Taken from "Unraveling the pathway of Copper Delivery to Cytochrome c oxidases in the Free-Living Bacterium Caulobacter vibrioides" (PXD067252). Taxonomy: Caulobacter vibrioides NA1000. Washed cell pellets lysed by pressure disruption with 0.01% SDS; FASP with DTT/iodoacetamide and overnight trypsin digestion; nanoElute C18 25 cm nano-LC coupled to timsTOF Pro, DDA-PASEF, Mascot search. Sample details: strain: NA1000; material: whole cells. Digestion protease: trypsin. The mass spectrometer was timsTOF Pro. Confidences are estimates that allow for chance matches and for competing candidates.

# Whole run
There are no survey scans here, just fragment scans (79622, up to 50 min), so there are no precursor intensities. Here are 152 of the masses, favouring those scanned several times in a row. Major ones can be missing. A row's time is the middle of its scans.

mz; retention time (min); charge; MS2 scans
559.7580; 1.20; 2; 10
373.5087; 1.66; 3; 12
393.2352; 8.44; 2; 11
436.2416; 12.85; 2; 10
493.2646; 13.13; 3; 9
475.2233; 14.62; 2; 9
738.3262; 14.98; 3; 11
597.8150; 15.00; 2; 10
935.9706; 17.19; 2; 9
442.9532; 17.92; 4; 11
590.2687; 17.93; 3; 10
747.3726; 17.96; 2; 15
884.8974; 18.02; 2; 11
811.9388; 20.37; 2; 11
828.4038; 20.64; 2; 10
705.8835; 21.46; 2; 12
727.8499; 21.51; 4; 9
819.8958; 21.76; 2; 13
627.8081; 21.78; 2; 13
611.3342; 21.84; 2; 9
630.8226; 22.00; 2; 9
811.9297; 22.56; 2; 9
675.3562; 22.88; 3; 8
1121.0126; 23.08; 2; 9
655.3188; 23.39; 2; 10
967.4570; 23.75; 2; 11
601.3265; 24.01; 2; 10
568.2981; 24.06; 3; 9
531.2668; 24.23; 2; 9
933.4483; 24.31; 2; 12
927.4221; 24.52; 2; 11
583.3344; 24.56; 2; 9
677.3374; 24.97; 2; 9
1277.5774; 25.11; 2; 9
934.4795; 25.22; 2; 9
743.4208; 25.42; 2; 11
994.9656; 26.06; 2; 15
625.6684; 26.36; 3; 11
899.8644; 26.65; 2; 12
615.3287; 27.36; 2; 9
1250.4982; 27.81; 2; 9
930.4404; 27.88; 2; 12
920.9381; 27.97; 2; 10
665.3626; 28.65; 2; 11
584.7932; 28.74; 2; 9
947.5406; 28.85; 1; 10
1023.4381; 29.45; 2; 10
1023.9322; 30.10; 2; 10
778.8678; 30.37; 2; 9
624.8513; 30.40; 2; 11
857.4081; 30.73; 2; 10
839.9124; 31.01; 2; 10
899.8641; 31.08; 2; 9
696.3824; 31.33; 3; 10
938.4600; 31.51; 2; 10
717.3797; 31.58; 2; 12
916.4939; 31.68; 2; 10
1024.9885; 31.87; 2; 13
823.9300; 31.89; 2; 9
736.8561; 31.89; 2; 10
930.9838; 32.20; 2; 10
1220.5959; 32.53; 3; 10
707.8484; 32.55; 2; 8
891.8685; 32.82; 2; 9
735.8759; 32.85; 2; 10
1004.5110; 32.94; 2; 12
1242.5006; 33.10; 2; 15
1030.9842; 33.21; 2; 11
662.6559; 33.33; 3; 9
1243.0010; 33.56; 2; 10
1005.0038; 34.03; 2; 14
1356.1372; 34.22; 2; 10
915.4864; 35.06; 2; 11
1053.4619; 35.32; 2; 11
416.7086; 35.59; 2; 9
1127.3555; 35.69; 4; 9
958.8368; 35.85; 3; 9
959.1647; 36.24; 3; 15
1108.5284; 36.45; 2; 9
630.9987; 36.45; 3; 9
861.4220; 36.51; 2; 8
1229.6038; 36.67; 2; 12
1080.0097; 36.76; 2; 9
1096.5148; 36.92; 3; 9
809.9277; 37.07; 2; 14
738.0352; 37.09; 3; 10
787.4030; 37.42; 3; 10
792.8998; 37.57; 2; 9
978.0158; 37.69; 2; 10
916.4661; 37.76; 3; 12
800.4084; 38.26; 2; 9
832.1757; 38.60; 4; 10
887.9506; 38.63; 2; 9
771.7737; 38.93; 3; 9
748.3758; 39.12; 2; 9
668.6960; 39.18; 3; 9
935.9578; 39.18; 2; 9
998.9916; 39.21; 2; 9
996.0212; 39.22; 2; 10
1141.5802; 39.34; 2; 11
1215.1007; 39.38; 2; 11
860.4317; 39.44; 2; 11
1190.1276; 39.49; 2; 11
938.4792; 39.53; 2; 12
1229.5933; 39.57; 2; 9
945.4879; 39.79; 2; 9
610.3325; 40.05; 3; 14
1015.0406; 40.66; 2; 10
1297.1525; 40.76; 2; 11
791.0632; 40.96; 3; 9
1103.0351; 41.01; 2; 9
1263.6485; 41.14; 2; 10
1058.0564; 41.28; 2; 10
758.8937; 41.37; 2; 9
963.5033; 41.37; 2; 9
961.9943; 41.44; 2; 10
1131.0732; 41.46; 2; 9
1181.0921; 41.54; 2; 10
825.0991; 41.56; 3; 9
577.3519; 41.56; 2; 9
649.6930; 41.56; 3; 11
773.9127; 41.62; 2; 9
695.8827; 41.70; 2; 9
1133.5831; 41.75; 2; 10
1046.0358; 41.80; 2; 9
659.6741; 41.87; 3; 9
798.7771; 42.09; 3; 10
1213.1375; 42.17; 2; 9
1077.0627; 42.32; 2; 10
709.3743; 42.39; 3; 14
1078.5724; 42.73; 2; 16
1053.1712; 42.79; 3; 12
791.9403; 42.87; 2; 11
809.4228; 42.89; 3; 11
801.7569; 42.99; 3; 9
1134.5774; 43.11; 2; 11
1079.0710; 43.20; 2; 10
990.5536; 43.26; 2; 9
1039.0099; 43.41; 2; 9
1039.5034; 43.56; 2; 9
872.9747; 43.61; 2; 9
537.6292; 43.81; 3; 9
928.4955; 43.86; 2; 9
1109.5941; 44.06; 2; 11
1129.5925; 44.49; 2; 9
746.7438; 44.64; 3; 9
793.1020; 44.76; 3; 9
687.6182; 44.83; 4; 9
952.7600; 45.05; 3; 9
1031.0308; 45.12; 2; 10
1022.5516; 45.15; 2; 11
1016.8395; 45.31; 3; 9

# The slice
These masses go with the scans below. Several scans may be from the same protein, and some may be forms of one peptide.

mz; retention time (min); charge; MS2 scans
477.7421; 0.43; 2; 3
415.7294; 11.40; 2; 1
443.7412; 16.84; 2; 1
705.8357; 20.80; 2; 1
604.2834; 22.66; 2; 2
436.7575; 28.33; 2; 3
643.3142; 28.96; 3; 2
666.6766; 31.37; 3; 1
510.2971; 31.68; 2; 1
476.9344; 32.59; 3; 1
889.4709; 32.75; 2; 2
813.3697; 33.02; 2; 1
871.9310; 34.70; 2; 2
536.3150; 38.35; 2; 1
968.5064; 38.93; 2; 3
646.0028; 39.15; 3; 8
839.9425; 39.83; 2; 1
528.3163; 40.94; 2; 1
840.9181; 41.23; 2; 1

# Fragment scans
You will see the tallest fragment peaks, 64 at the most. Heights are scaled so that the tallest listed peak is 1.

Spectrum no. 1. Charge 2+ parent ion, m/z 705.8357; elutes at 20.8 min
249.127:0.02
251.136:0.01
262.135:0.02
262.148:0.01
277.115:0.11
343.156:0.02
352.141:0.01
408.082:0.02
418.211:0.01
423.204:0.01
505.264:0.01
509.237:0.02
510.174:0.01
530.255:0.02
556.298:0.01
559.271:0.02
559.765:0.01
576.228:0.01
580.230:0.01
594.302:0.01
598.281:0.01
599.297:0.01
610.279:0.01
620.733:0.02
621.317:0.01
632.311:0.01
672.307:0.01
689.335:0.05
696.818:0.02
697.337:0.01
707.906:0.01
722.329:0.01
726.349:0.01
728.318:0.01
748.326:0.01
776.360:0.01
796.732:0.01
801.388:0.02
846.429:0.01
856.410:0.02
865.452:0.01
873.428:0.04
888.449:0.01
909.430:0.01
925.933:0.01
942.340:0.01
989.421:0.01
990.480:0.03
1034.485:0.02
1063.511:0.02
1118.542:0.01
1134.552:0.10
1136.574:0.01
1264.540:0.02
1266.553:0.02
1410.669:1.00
Explained peaks:
a2 249.127
y2 262.135
b2 277.115
y10-NH3++ 559.271
PESFD internal 576.228
y11++ 632.311
b6-NH3 672.307
b6 689.335
precursor-H2O++ 696.818
precursor-NH3++ 697.337
y6 722.329
y9 1063.511
y10 1134.552
b11 1264.540
Matches:
1) FEAGQRPESFDK | 99%
Protein: Putative phosphoribosylaminoimidazole-succinocarboxamide synthase 2 (purC2, Q9A3G2)

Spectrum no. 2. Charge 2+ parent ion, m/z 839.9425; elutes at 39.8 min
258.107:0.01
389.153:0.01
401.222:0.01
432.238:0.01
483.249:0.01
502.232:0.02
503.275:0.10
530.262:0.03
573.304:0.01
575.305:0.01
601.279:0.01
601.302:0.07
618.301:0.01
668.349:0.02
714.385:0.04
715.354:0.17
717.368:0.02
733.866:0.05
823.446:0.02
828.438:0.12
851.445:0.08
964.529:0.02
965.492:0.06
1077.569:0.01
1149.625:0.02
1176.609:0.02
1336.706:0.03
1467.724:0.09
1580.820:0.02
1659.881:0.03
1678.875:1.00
Explained peaks:
GEA internal 258.107
b4 401.222
y3 432.238
y8++ 483.249
y4 503.275
b5 530.262
a6 573.304
y5-NH3 601.279
b6 601.302
y5 618.301
y12++ 668.349
b7 714.385
y6 715.354
y13++ 733.866
a8 823.446
y7 828.438
b8 851.445
b9 964.529
y8 965.492
y10 1149.625
b11 1176.609
precursor 1678.875
Matches:
1) VIMGEALHLPDAAWR | 99%
Protein: Inner membrane-spanning protein YciB (yciB, A0A0H3CE37)

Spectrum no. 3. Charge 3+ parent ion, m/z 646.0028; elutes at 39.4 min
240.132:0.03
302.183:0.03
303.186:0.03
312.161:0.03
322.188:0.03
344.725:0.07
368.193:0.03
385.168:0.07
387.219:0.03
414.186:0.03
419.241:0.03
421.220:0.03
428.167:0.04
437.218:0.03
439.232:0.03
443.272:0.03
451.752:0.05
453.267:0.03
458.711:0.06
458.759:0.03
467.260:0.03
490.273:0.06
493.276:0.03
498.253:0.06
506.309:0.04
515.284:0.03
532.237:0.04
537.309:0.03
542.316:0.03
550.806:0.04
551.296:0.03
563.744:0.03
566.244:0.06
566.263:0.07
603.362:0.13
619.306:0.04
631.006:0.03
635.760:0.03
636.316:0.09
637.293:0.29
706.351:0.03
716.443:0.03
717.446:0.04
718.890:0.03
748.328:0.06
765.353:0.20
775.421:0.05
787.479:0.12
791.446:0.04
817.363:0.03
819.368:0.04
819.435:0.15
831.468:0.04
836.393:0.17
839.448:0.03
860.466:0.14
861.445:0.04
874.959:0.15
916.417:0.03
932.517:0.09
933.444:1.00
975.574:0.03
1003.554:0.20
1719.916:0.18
Explained peaks:
APA internal 240.132
AIH internal 322.188
APAQ internal 368.193
b4 385.168
PAIH internal 419.241
y3 437.218
y8-NH3++ 458.711
PAIHA internal 490.273
b10-H2O++ 493.276
b5 498.253
b11++ 550.806
y4 566.263
PAIHAL internal 603.362
y5 637.293
b7 706.351
y6-NH3 748.328
y6 765.353
y7-NH3 819.368
b8 819.435
y7 836.393
y16++ 860.466
y8-NH3 916.417
b9 932.517
y8 933.444
b10 1003.554
y16 1719.916
Matches:
1) TDPAIHALLAPAQAEFDR | 99%
Protein: AcrR-family transcriptional regulator (CCNA_03453, A0A0H3CD48)

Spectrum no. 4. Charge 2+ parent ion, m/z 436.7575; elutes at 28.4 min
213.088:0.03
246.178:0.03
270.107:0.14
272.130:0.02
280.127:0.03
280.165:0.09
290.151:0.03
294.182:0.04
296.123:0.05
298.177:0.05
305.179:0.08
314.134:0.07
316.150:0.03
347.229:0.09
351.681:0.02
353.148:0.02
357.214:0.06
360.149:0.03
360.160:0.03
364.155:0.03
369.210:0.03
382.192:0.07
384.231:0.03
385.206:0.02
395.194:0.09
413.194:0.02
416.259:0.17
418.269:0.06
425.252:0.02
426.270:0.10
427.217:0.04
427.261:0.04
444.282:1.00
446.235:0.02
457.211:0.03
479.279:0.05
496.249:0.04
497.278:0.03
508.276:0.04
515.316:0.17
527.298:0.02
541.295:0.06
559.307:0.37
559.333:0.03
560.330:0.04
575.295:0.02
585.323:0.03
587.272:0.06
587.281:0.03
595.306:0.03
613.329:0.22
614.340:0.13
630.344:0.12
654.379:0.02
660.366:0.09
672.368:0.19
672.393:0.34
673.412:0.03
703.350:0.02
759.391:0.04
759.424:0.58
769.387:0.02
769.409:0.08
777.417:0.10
Explained peaks:
DP internal 213.088
y2 246.178
PTV-H2O internal 280.165
DPT-H2O internal 296.123
PTV internal 298.177
DPT internal 314.134
SID internal 316.150
y3 347.229
y4-H2O 426.270
IDPT internal 427.217
y4 444.282
b5-H2O 508.276
y5-H2O 541.295
y5 559.307
y6-H2O 654.379
y6 672.393
y7 759.424
Matches:
1) LSIDPTVK | 99%
Protein: Organic solvent resistance transport system Ttg2C protein (CCNA_03808, A0A0H3CE51)

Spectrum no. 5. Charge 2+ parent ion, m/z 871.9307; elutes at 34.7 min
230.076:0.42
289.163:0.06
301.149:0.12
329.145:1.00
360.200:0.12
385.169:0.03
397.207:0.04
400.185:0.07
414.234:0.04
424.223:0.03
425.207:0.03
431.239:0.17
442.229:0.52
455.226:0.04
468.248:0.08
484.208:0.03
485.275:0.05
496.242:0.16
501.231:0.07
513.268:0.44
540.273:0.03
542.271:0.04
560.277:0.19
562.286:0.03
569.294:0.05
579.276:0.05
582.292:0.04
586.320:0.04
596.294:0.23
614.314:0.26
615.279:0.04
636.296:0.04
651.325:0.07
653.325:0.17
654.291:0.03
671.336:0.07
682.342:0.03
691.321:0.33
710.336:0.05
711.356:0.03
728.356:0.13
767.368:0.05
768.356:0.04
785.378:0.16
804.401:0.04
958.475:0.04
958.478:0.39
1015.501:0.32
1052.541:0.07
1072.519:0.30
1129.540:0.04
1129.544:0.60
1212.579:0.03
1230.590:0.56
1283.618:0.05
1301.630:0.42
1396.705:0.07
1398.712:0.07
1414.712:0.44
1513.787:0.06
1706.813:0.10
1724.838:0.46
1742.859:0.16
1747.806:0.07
Explained peaks:
b2 230.076
y2 289.163
a3 301.149
b3 329.145
y3 360.200
a4 414.234
b4-H2O 424.223
b4-NH3 425.207
y4 431.239
b4 442.229
a5 485.275
b5-NH3 496.242
b5 513.268
y5-H2O 542.271
y5 560.277
a6 586.320
b6 614.314
y14++ 651.325
b7-H2O 653.325
b7 671.336
y6 691.321
b8 728.356
b9-H2O 767.368
b9-NH3 768.356
b9 785.378
y7 804.401
y9 958.478
y10 1015.501
b12 1052.541
y11 1072.519
y12 1129.540
y13-H2O 1212.579
y13 1230.590
y14-H2O 1283.618
y14 1301.630
y15-H2O 1396.705
y15 1414.712
y16 1513.787
precursor 1742.859
Matches:
1) DNVIATGGGPGLMEAANR | 99%
Protein: Cytokinin riboside 5'-monophosphate phosphoribohydrolase (CCNA_00853, A0A0H3C6P1)

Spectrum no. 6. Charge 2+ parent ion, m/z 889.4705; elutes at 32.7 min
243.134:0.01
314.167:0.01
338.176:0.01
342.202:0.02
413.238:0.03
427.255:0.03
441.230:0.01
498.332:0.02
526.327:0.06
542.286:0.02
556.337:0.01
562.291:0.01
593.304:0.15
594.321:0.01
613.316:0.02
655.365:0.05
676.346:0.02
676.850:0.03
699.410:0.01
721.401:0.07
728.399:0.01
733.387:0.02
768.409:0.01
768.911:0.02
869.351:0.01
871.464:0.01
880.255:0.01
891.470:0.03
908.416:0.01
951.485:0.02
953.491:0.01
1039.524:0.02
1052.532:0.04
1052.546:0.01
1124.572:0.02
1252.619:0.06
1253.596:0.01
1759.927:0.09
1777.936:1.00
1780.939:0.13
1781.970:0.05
Explained peaks:
b2 243.134
b3 314.167
y2 338.176
LVE internal 342.202
ALVE internal 413.238
b4 427.255
a5 498.332
b5 526.327
y10++ 562.291
y5 593.304
b6 655.365
y12++ 676.346
y12++ iso1 676.850
y6 721.401
y14++ 768.409
y14++ iso1 768.911
y8 951.485
b10-H2O 1039.524
y9 1052.532
y11 1252.619
precursor 1777.936
Matches:
1) ELALVEATTEKPGTYR | 99%
Protein: ABC transporter, periplasmic component (CCNA_02275, A0A0H3C9E9)

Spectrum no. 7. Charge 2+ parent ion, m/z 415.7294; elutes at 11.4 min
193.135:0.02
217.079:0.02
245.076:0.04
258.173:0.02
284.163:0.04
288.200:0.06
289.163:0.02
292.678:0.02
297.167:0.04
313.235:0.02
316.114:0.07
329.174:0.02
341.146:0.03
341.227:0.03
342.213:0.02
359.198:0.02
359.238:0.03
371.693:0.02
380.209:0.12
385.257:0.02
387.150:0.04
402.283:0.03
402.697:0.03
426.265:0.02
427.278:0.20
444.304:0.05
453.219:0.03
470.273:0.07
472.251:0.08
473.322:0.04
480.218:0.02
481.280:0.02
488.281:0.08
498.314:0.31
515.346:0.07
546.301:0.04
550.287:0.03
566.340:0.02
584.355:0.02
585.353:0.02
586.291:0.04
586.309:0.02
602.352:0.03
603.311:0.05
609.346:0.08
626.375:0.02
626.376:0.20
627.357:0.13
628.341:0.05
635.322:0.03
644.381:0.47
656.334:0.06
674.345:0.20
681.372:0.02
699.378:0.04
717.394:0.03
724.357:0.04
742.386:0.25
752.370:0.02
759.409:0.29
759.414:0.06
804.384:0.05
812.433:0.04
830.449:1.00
Explained peaks:
DE internal 245.076
y4++ 258.173
b3 316.114
ALR internal 341.227
y6-NH3++ 371.693
y6++ 380.209
b4 387.150
y3-NH3 427.278
y3 444.304
EALR internal 470.273
y4-NH3 498.314
y4 515.346
y5-H2O 626.375
y5-NH3 627.357
a6 628.341
y5 644.381
b6 656.334
y6-NH3 742.386
y6 759.409
precursor 830.449
Matches:
1) ADEALRR | 90%
Protein: Cytokinin riboside 5'-monophosphate phosphoribohydrolase (CCNA_00853, A0A0H3C6P1)

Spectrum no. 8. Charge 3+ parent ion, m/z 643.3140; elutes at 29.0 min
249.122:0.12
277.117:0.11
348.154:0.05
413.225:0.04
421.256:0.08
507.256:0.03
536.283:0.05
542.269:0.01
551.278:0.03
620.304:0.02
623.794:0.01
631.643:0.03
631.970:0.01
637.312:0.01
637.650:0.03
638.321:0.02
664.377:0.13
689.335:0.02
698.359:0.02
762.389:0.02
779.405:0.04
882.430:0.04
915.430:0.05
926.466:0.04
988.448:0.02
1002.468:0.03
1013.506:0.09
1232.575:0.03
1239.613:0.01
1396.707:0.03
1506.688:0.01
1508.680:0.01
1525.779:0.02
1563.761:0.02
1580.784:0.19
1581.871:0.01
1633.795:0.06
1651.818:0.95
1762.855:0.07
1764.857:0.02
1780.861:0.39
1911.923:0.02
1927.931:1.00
Against scan 1, this peptide measures about 517.26 Da heavier. Recurring here: that scan's b2 and b6. Shifted by that mass: that scan's y2 to 779.405 (y6 here), y6 to 1239.613 (y10 here), y9 to 1580.784 (y13 here), y10 to 1651.818 (y14 here).
Explained peaks:
a2 249.122
b2 277.117
b3 348.154
AGQR internal 413.225
y3 421.256
y8++ 507.256
y4 536.283
y14+++ 551.278
y10++ 620.304
precursor-H2O+++ 637.312
y5 664.377
b6 689.335
y11++ 698.359
y12++ 762.389
y6 779.405
y15-NH3++ 882.430
b8 915.430
y7 926.466
b9 1002.468
y8 1013.506
y10 1239.613
y13-NH3 1563.761
y13 1580.784
y14-H2O 1633.795
y14 1651.818
y15-H2O 1762.855
y15 1780.861
precursor 1927.931
Matches:
1) FEAGQRPESFDKDFVR | 99%
Protein: Putative phosphoribosylaminoimidazole-succinocarboxamide synthase 2 (purC2, Q9A3G2)

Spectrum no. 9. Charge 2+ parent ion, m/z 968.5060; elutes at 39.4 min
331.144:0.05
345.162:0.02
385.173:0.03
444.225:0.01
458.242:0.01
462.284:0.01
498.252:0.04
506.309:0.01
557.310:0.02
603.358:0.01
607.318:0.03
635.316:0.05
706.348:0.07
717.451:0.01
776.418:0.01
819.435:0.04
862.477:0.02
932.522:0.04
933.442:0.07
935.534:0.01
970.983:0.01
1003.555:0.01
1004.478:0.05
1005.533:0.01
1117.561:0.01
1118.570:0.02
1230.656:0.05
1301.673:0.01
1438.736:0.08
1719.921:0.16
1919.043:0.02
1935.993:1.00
Same neutral mass as scan 3, in a different charge state and at about the same time. The peaks in common include scan 3's b4, b5, b7, b8, b9, b10, y8 and y16.
Explained peaks:
b4 385.173
b5 498.252
PAIHAL internal 603.358
y11-NH3++ 607.318
b6 635.316
b7 706.348
y14++ 776.418
b8 819.435
b9 932.522
y8 933.442
b10 1003.555
y9 1004.478
y10 1117.561
y10 iso1 1118.570
y11 1230.656
y12 1301.673
y13 1438.736
y16 1719.921
precursor 1935.993
Matches:
1) TDPAIHALLAPAQAEFDR | 90%
Protein: AcrR-family transcriptional regulator (CCNA_03453, A0A0H3CD48)

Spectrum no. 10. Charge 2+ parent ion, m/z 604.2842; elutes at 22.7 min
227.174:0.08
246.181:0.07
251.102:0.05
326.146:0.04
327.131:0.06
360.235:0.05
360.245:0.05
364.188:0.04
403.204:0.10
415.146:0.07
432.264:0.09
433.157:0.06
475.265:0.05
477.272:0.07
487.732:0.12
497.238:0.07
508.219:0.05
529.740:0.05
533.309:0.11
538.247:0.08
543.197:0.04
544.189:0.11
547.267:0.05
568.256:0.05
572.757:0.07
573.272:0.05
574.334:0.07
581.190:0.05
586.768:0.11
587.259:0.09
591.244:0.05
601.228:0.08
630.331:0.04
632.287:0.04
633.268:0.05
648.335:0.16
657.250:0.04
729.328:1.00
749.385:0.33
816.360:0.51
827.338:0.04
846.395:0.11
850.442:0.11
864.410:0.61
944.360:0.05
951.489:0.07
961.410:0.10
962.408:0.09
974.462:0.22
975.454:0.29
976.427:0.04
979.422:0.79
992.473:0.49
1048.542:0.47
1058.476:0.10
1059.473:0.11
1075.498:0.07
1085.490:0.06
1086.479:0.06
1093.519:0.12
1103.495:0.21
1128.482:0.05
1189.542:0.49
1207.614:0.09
Explained peaks:
y2 246.181
b3-H2O 326.146
b3-NH3 327.131
y3 432.264
DTDT internal 433.157
y8-H2O++ 487.732
y4 533.309
b5-NH3 543.197
y9++ 547.267
y5-H2O 630.331
y5 648.335
b6-H2O 657.250
y6 749.385
y7-H2O 846.395
y7 864.410
b8-H2O 944.360
y8-H2O 974.462
y8-NH3 975.454
y8 992.473
y9-H2O 1075.498
y9 1093.519
Matches:
1) NTQDTDTWVK | 99%
Protein: Inner membrane-spanning protein YciB (yciB, A0A0H3CE37)
Further peaks fit a co-eluting peptide: LIYSPNDNNR, charge 2, m/z 603.30; its peaks: b2 227.174, y3 403.204, b4 477.272, y6 729.328, y7 816.360, y8 979.422

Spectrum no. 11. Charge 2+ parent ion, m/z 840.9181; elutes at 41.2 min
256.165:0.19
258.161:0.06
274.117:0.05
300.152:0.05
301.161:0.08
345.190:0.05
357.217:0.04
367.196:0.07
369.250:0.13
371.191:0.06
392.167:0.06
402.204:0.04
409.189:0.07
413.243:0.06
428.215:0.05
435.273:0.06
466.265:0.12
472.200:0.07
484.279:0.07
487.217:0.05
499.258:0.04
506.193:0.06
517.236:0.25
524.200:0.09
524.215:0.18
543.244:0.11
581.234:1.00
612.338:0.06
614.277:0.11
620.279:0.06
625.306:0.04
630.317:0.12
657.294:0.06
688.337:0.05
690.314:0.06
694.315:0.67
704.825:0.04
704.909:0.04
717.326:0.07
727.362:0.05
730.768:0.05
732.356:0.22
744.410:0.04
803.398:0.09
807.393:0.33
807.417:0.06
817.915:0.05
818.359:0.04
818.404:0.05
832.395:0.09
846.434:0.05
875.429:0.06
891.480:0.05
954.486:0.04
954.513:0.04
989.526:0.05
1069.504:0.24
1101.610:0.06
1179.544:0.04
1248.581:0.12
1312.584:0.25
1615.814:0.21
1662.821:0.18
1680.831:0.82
Explained peaks:
b3 256.165
y3-CH4SO 345.190
b4 369.250
AALD internal 371.191
y3-NH3 392.167
y3 409.189
ALDQ internal 428.215
b5-H2O 466.265
b5 484.279
y4-H2O 506.193
y5-CH4SO 517.236
y4 524.215
y5 581.234
b6 612.338
y6-CH4SO 630.317
y6 694.315
y12-NH3++ 704.825
b7 727.362
y7 807.393
precursor-NH3++ 832.395
y8 954.486
y9 1069.504
y10-H2O 1179.544
y11-CH4SO 1248.581
y11 1312.584
precursor 1680.831
Matches:
1) LAALDQDFLLGDSM(+15.99)R | 99%
Protein: Cytokinin riboside 5'-monophosphate phosphoribohydrolase (CCNA_00853, A0A0H3C6P1)

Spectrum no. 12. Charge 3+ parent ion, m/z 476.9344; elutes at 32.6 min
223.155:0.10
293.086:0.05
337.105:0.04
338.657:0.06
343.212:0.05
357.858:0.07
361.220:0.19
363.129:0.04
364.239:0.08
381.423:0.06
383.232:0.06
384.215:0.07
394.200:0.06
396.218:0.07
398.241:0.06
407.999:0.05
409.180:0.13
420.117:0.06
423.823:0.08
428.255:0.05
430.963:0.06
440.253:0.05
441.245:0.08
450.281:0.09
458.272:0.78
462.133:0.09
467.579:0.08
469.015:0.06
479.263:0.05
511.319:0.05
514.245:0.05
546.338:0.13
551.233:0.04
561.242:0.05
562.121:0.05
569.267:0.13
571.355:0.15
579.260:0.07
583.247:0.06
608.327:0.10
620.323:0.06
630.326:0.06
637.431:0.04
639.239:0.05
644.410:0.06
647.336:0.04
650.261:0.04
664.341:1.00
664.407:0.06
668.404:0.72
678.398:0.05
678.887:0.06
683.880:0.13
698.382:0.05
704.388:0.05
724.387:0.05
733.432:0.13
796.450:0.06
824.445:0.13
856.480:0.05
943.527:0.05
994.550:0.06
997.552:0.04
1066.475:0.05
Explained peaks:
a2 223.155
y3-H2O 343.212
y3 361.220
b3 364.239
y7++ 383.232
y4-H2O 440.253
y4-NH3 441.245
y4 458.272
y5 571.355
b6 664.341
y6 668.404
Matches:
1) LHLNEGPPLPVSR | 99%
Protein: HTH LytTR-type domain-containing protein (CC_0551, Q9AAP5)

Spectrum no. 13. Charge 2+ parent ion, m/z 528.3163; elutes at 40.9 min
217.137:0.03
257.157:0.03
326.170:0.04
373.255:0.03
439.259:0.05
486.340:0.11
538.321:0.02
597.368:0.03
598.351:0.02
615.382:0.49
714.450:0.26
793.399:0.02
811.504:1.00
Explained peaks:
a2 217.137
y2-NH3 257.157
PVE internal 326.170
y3 373.255
y4 486.340
PVELV internal 538.321
y5-H2O 597.368
y5-NH3 598.351
y5 615.382
y6 714.450
y7 811.504
Matches:
1) MLPVELVVR | 99%
Protein: Putative phosphoribosylaminoimidazole-succinocarboxamide synthase 2 (purC2, Q9A3G2)

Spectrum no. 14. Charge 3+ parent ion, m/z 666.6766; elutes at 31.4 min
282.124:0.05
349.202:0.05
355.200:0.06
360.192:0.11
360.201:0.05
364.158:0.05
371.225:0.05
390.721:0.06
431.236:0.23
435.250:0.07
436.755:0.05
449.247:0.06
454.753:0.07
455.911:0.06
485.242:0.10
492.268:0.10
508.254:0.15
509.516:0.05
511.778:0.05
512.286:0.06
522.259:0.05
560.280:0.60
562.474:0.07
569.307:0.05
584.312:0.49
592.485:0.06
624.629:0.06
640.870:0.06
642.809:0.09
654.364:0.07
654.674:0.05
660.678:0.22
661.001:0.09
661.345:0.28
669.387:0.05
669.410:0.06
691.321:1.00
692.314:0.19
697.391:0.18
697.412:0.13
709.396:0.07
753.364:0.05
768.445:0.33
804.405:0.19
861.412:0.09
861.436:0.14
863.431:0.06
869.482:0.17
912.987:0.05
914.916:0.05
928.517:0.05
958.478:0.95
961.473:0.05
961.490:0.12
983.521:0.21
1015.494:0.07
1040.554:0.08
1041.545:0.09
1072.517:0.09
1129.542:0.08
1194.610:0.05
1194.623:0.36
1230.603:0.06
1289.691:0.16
Against scan 5, this peptide measures about 255.16 Da heavier. The peaks in common include scan 5's y5, y6, y7, y9, y10, y11, y12 and y13. Shifted by that mass: that scan's b2 to 485.242 (b4 here), b3 to 584.312 (b5 here), b4 to 697.391 (b6 here), b5 to 768.445 (b7 here), b6 to 869.482 (b8 here).
Explained peaks:
b6++ 349.202
y3 360.201
y4 431.236
b8++ 435.250
b9-H2O++ 454.753
b4 485.242
b10++ 492.268
y10++ 508.254
b11-H2O++ 511.778
y5 560.280
b12++ 569.307
b5 584.312
y14-NH3++ 642.809
b14++ 654.364
precursor-H2O+++ 660.678
precursor-NH3+++ 661.001
a6 669.410
y6 691.321
b6 697.391
b7 768.445
y7 804.405
y8 861.436
y18-NH3++ 863.431
b8 869.482
y9 958.478
b10 983.521
y10 1015.494
b11 1040.554
y11 1072.517
y12 1129.542
b13 1194.623
y13 1230.603
b14-H2O 1289.691
Matches:
1) VRDNVIATGGGPGLMEAANR | 99%
Protein: Cytokinin riboside 5'-monophosphate phosphoribohydrolase (CCNA_00853, A0A0H3C6P1)

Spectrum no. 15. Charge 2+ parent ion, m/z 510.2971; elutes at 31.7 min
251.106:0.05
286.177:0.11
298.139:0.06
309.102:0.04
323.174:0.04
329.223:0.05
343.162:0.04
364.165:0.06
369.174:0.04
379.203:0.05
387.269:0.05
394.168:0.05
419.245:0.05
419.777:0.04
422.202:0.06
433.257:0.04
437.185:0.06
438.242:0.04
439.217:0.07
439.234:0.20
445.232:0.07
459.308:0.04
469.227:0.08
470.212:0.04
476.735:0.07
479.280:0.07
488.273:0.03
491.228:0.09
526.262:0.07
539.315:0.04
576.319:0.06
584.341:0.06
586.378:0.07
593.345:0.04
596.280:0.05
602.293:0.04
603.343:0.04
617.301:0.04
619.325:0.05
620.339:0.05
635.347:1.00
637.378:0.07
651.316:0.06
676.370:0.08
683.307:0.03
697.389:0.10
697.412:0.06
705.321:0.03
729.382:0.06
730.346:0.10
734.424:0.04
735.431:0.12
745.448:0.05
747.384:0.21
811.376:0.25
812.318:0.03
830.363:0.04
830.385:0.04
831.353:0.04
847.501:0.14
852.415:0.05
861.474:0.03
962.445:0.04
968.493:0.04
Explained peaks:
b3 286.177
y3-NH3 422.202
y3 439.234
y5 635.347
y6 734.424
y7 847.501
Matches:
1) TALVPVYTR | 95%
Protein: ABC transporter, periplasmic component (CCNA_02275, A0A0H3C9E9)

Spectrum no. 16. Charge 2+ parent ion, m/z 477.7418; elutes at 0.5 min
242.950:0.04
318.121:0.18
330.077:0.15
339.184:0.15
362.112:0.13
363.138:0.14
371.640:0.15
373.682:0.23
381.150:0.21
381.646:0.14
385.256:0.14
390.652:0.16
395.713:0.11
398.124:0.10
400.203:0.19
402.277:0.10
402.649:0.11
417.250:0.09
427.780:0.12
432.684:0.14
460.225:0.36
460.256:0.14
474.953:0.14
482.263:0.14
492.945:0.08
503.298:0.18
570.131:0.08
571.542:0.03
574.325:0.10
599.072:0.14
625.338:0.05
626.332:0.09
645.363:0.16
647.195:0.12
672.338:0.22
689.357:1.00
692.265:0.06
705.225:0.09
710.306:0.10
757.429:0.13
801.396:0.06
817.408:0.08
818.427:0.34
Explained peaks:
b3-H2O 363.138
b3 381.150
y3-NH3 385.256
y7-H2O++ 400.203
y3 402.277
y5 574.325
y6-NH3 672.338
y6 689.357
y7 817.408
Matches:
1) HQN(+0.98)GDKVR | 98%
Protein: Cytokinin riboside 5'-monophosphate phosphoribohydrolase (CCNA_00853, A0A0H3C6P1)

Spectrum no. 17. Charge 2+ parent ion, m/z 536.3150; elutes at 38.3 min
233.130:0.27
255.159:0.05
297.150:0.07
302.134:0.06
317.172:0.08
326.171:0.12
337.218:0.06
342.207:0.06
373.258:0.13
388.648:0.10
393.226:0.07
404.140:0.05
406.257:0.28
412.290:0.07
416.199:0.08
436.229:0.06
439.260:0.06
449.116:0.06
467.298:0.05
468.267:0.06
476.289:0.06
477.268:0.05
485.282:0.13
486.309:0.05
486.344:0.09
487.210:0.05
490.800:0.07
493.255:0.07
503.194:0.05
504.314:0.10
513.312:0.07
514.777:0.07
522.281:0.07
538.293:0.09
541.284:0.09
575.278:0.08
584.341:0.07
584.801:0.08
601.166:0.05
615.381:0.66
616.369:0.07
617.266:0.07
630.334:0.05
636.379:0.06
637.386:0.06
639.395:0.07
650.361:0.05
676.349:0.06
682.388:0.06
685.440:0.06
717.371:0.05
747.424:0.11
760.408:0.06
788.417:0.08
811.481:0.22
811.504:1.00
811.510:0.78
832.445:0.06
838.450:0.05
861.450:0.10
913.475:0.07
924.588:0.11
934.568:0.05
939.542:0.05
Relative to scan 13, the neutral mass is about 16.00 Da heavier. Shared peaks include that scan's y3, y4, y5 and y7.
Explained peaks:
a2 233.130
PVE internal 326.171
y3 373.258
y7++ 406.257
y4 486.344
precursor-CH4SO++ 504.314
y5 615.381
y7 811.504
y8 924.588
Matches:
1) M(+15.99)LPVELVVR | 99%
Protein: Putative phosphoribosylaminoimidazole-succinocarboxamide synthase 2 (purC2, Q9A3G2)

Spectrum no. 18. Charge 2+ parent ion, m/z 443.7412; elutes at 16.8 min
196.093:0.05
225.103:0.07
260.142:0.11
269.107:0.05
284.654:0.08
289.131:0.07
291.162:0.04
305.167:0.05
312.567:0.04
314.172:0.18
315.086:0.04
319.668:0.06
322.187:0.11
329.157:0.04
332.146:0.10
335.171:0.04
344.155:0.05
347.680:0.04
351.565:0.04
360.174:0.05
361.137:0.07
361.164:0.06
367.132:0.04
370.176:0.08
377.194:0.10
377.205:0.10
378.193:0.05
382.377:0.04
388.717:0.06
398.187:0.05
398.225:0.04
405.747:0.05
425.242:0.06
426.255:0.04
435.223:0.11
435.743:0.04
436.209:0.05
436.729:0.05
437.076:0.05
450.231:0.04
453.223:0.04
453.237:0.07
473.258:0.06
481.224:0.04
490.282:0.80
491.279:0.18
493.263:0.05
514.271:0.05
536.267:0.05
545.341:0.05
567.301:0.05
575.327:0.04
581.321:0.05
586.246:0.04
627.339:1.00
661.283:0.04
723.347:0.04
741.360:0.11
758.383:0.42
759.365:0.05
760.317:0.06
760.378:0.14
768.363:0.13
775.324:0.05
Explained peaks:
b2 260.142
MH internal 269.107
y2-NH3 289.131
b5++ 291.162
y5++ 314.172
HLA internal 322.187
b6-H2O++ 347.680
y3-NH3 360.174
y3 377.194
precursor-NH3++ 435.223
MHLA internal 453.223
y4-NH3 473.258
y4 490.282
b4-NH3 493.263
b5 581.321
y5 627.339
y6-NH3 741.360
y6 758.383
Matches:
1) KMHLAMR | 99%
Protein: Cytokinin riboside 5'-monophosphate phosphoribohydrolase (CCNA_00853, A0A0H3C6P1)

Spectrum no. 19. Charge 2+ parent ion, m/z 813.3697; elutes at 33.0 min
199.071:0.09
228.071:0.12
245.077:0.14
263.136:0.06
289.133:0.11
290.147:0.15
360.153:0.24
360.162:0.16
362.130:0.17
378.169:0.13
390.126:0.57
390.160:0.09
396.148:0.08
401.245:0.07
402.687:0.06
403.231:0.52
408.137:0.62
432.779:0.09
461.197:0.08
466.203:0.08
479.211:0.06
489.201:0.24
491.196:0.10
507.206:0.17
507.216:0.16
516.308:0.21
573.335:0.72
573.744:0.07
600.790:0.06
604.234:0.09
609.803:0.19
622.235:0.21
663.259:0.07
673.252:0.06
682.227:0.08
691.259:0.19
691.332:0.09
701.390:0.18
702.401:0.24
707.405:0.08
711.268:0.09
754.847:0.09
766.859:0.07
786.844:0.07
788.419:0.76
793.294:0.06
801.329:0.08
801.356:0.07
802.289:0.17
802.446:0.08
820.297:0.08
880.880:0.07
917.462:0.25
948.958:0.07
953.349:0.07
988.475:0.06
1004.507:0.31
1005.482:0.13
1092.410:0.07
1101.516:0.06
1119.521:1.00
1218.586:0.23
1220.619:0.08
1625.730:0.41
Explained peaks:
b2 245.077
YV internal 263.136
y2 290.147
b3-H2O 390.126
y3 403.231
b3 408.137
a4 479.211
b4-H2O 489.201
b4 507.206
y4 516.308
y5 573.335
y11-H2O++ 600.790
b5-H2O 604.234
y11++ 609.803
b5 622.235
b6-H2O 691.259
y12++ 691.332
y6 701.390
y7 788.419
b7-H2O 820.297
y8 917.462
y9 1004.507
b10-H2O 1092.410
y10-H2O 1101.516
y10 1119.521
y11 1218.586
precursor 1625.730
Matches:
1) EDYVDSESQGLLDR | 99%
Protein: CopY/TcrY family transcriptional repressor (CCNA_01712, A0A0H3C8M5)

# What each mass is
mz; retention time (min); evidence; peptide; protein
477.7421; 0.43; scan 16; HQN(+0.98)GDKVR; Cytokinin riboside 5'-monophosphate phosphoribohydrolase (A0A0H3C6P1)
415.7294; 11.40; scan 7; ADEALRR; Cytokinin riboside 5'-monophosphate phosphoribohydrolase (A0A0H3C6P1)
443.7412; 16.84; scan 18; KMHLAMR; Cytokinin riboside 5'-monophosphate phosphoribohydrolase (A0A0H3C6P1)
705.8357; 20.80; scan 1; FEAGQRPESFDK; purC2
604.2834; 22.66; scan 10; NTQDTDTWVK; yciB
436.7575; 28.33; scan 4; LSIDPTVK; Organic solvent resistance transport system Ttg2C protein (A0A0H3CE51)
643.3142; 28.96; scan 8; FEAGQRPESFDKDFVR; purC2
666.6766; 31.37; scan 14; VRDNVIATGGGPGLMEAANR; Cytokinin riboside 5'-monophosphate phosphoribohydrolase (A0A0H3C6P1)
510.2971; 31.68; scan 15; TALVPVYTR; ABC transporter, periplasmic component (A0A0H3C9E9)
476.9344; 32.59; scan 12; LHLNEGPPLPVSR; HTH LytTR-type domain-containing protein (Q9AAP5)
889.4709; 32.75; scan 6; ELALVEATTEKPGTYR; ABC transporter, periplasmic component (A0A0H3C9E9)
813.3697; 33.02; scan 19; EDYVDSESQGLLDR; CopY/TcrY family transcriptional repressor (A0A0H3C8M5)
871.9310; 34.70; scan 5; DNVIATGGGPGLMEAANR; Cytokinin riboside 5'-monophosphate phosphoribohydrolase (A0A0H3C6P1)
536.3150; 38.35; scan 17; M(+15.99)LPVELVVR; purC2
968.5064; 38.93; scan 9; TDPAIHALLAPAQAEFDR; AcrR-family transcriptional regulator (A0A0H3CD48)
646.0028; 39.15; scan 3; TDPAIHALLAPAQAEFDR; AcrR-family transcriptional regulator (A0A0H3CD48)
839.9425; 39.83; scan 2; VIMGEALHLPDAAWR; yciB
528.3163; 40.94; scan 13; MLPVELVVR; purC2
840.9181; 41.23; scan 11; LAALDQDFLLGDSM(+15.99)R; Cytokinin riboside 5'-monophosphate phosphoribohydrolase (A0A0H3C6P1)

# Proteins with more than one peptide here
- Scans 1, 8, 13 and 17: 3 peptides of Putative phosphoribosylaminoimidazole-succinocarboxamide synthase 2 (purC2, Q9A3G2). These scans cover residues 96-104 and 241-256 of its 320 residues.
- Scans 2 and 10: 2 peptides of Inner membrane-spanning protein YciB (yciB, A0A0H3CE37). These scans cover residues 121-135 and 157-166 of its 206 residues.
- Scans 5, 7, 11, 14, 16 and 18: 6 peptides of Cytokinin riboside 5'-monophosphate phosphoribohydrolase (CCNA_00853, A0A0H3C6P1). These scans cover residues 18-32, 43-49, 94-119 and 160-166 of its 255 residues.
- Scans 6 and 15: 2 peptides of ABC transporter, periplasmic component (CCNA_02275, A0A0H3C9E9). These scans cover residues 75-99 of its 261 residues.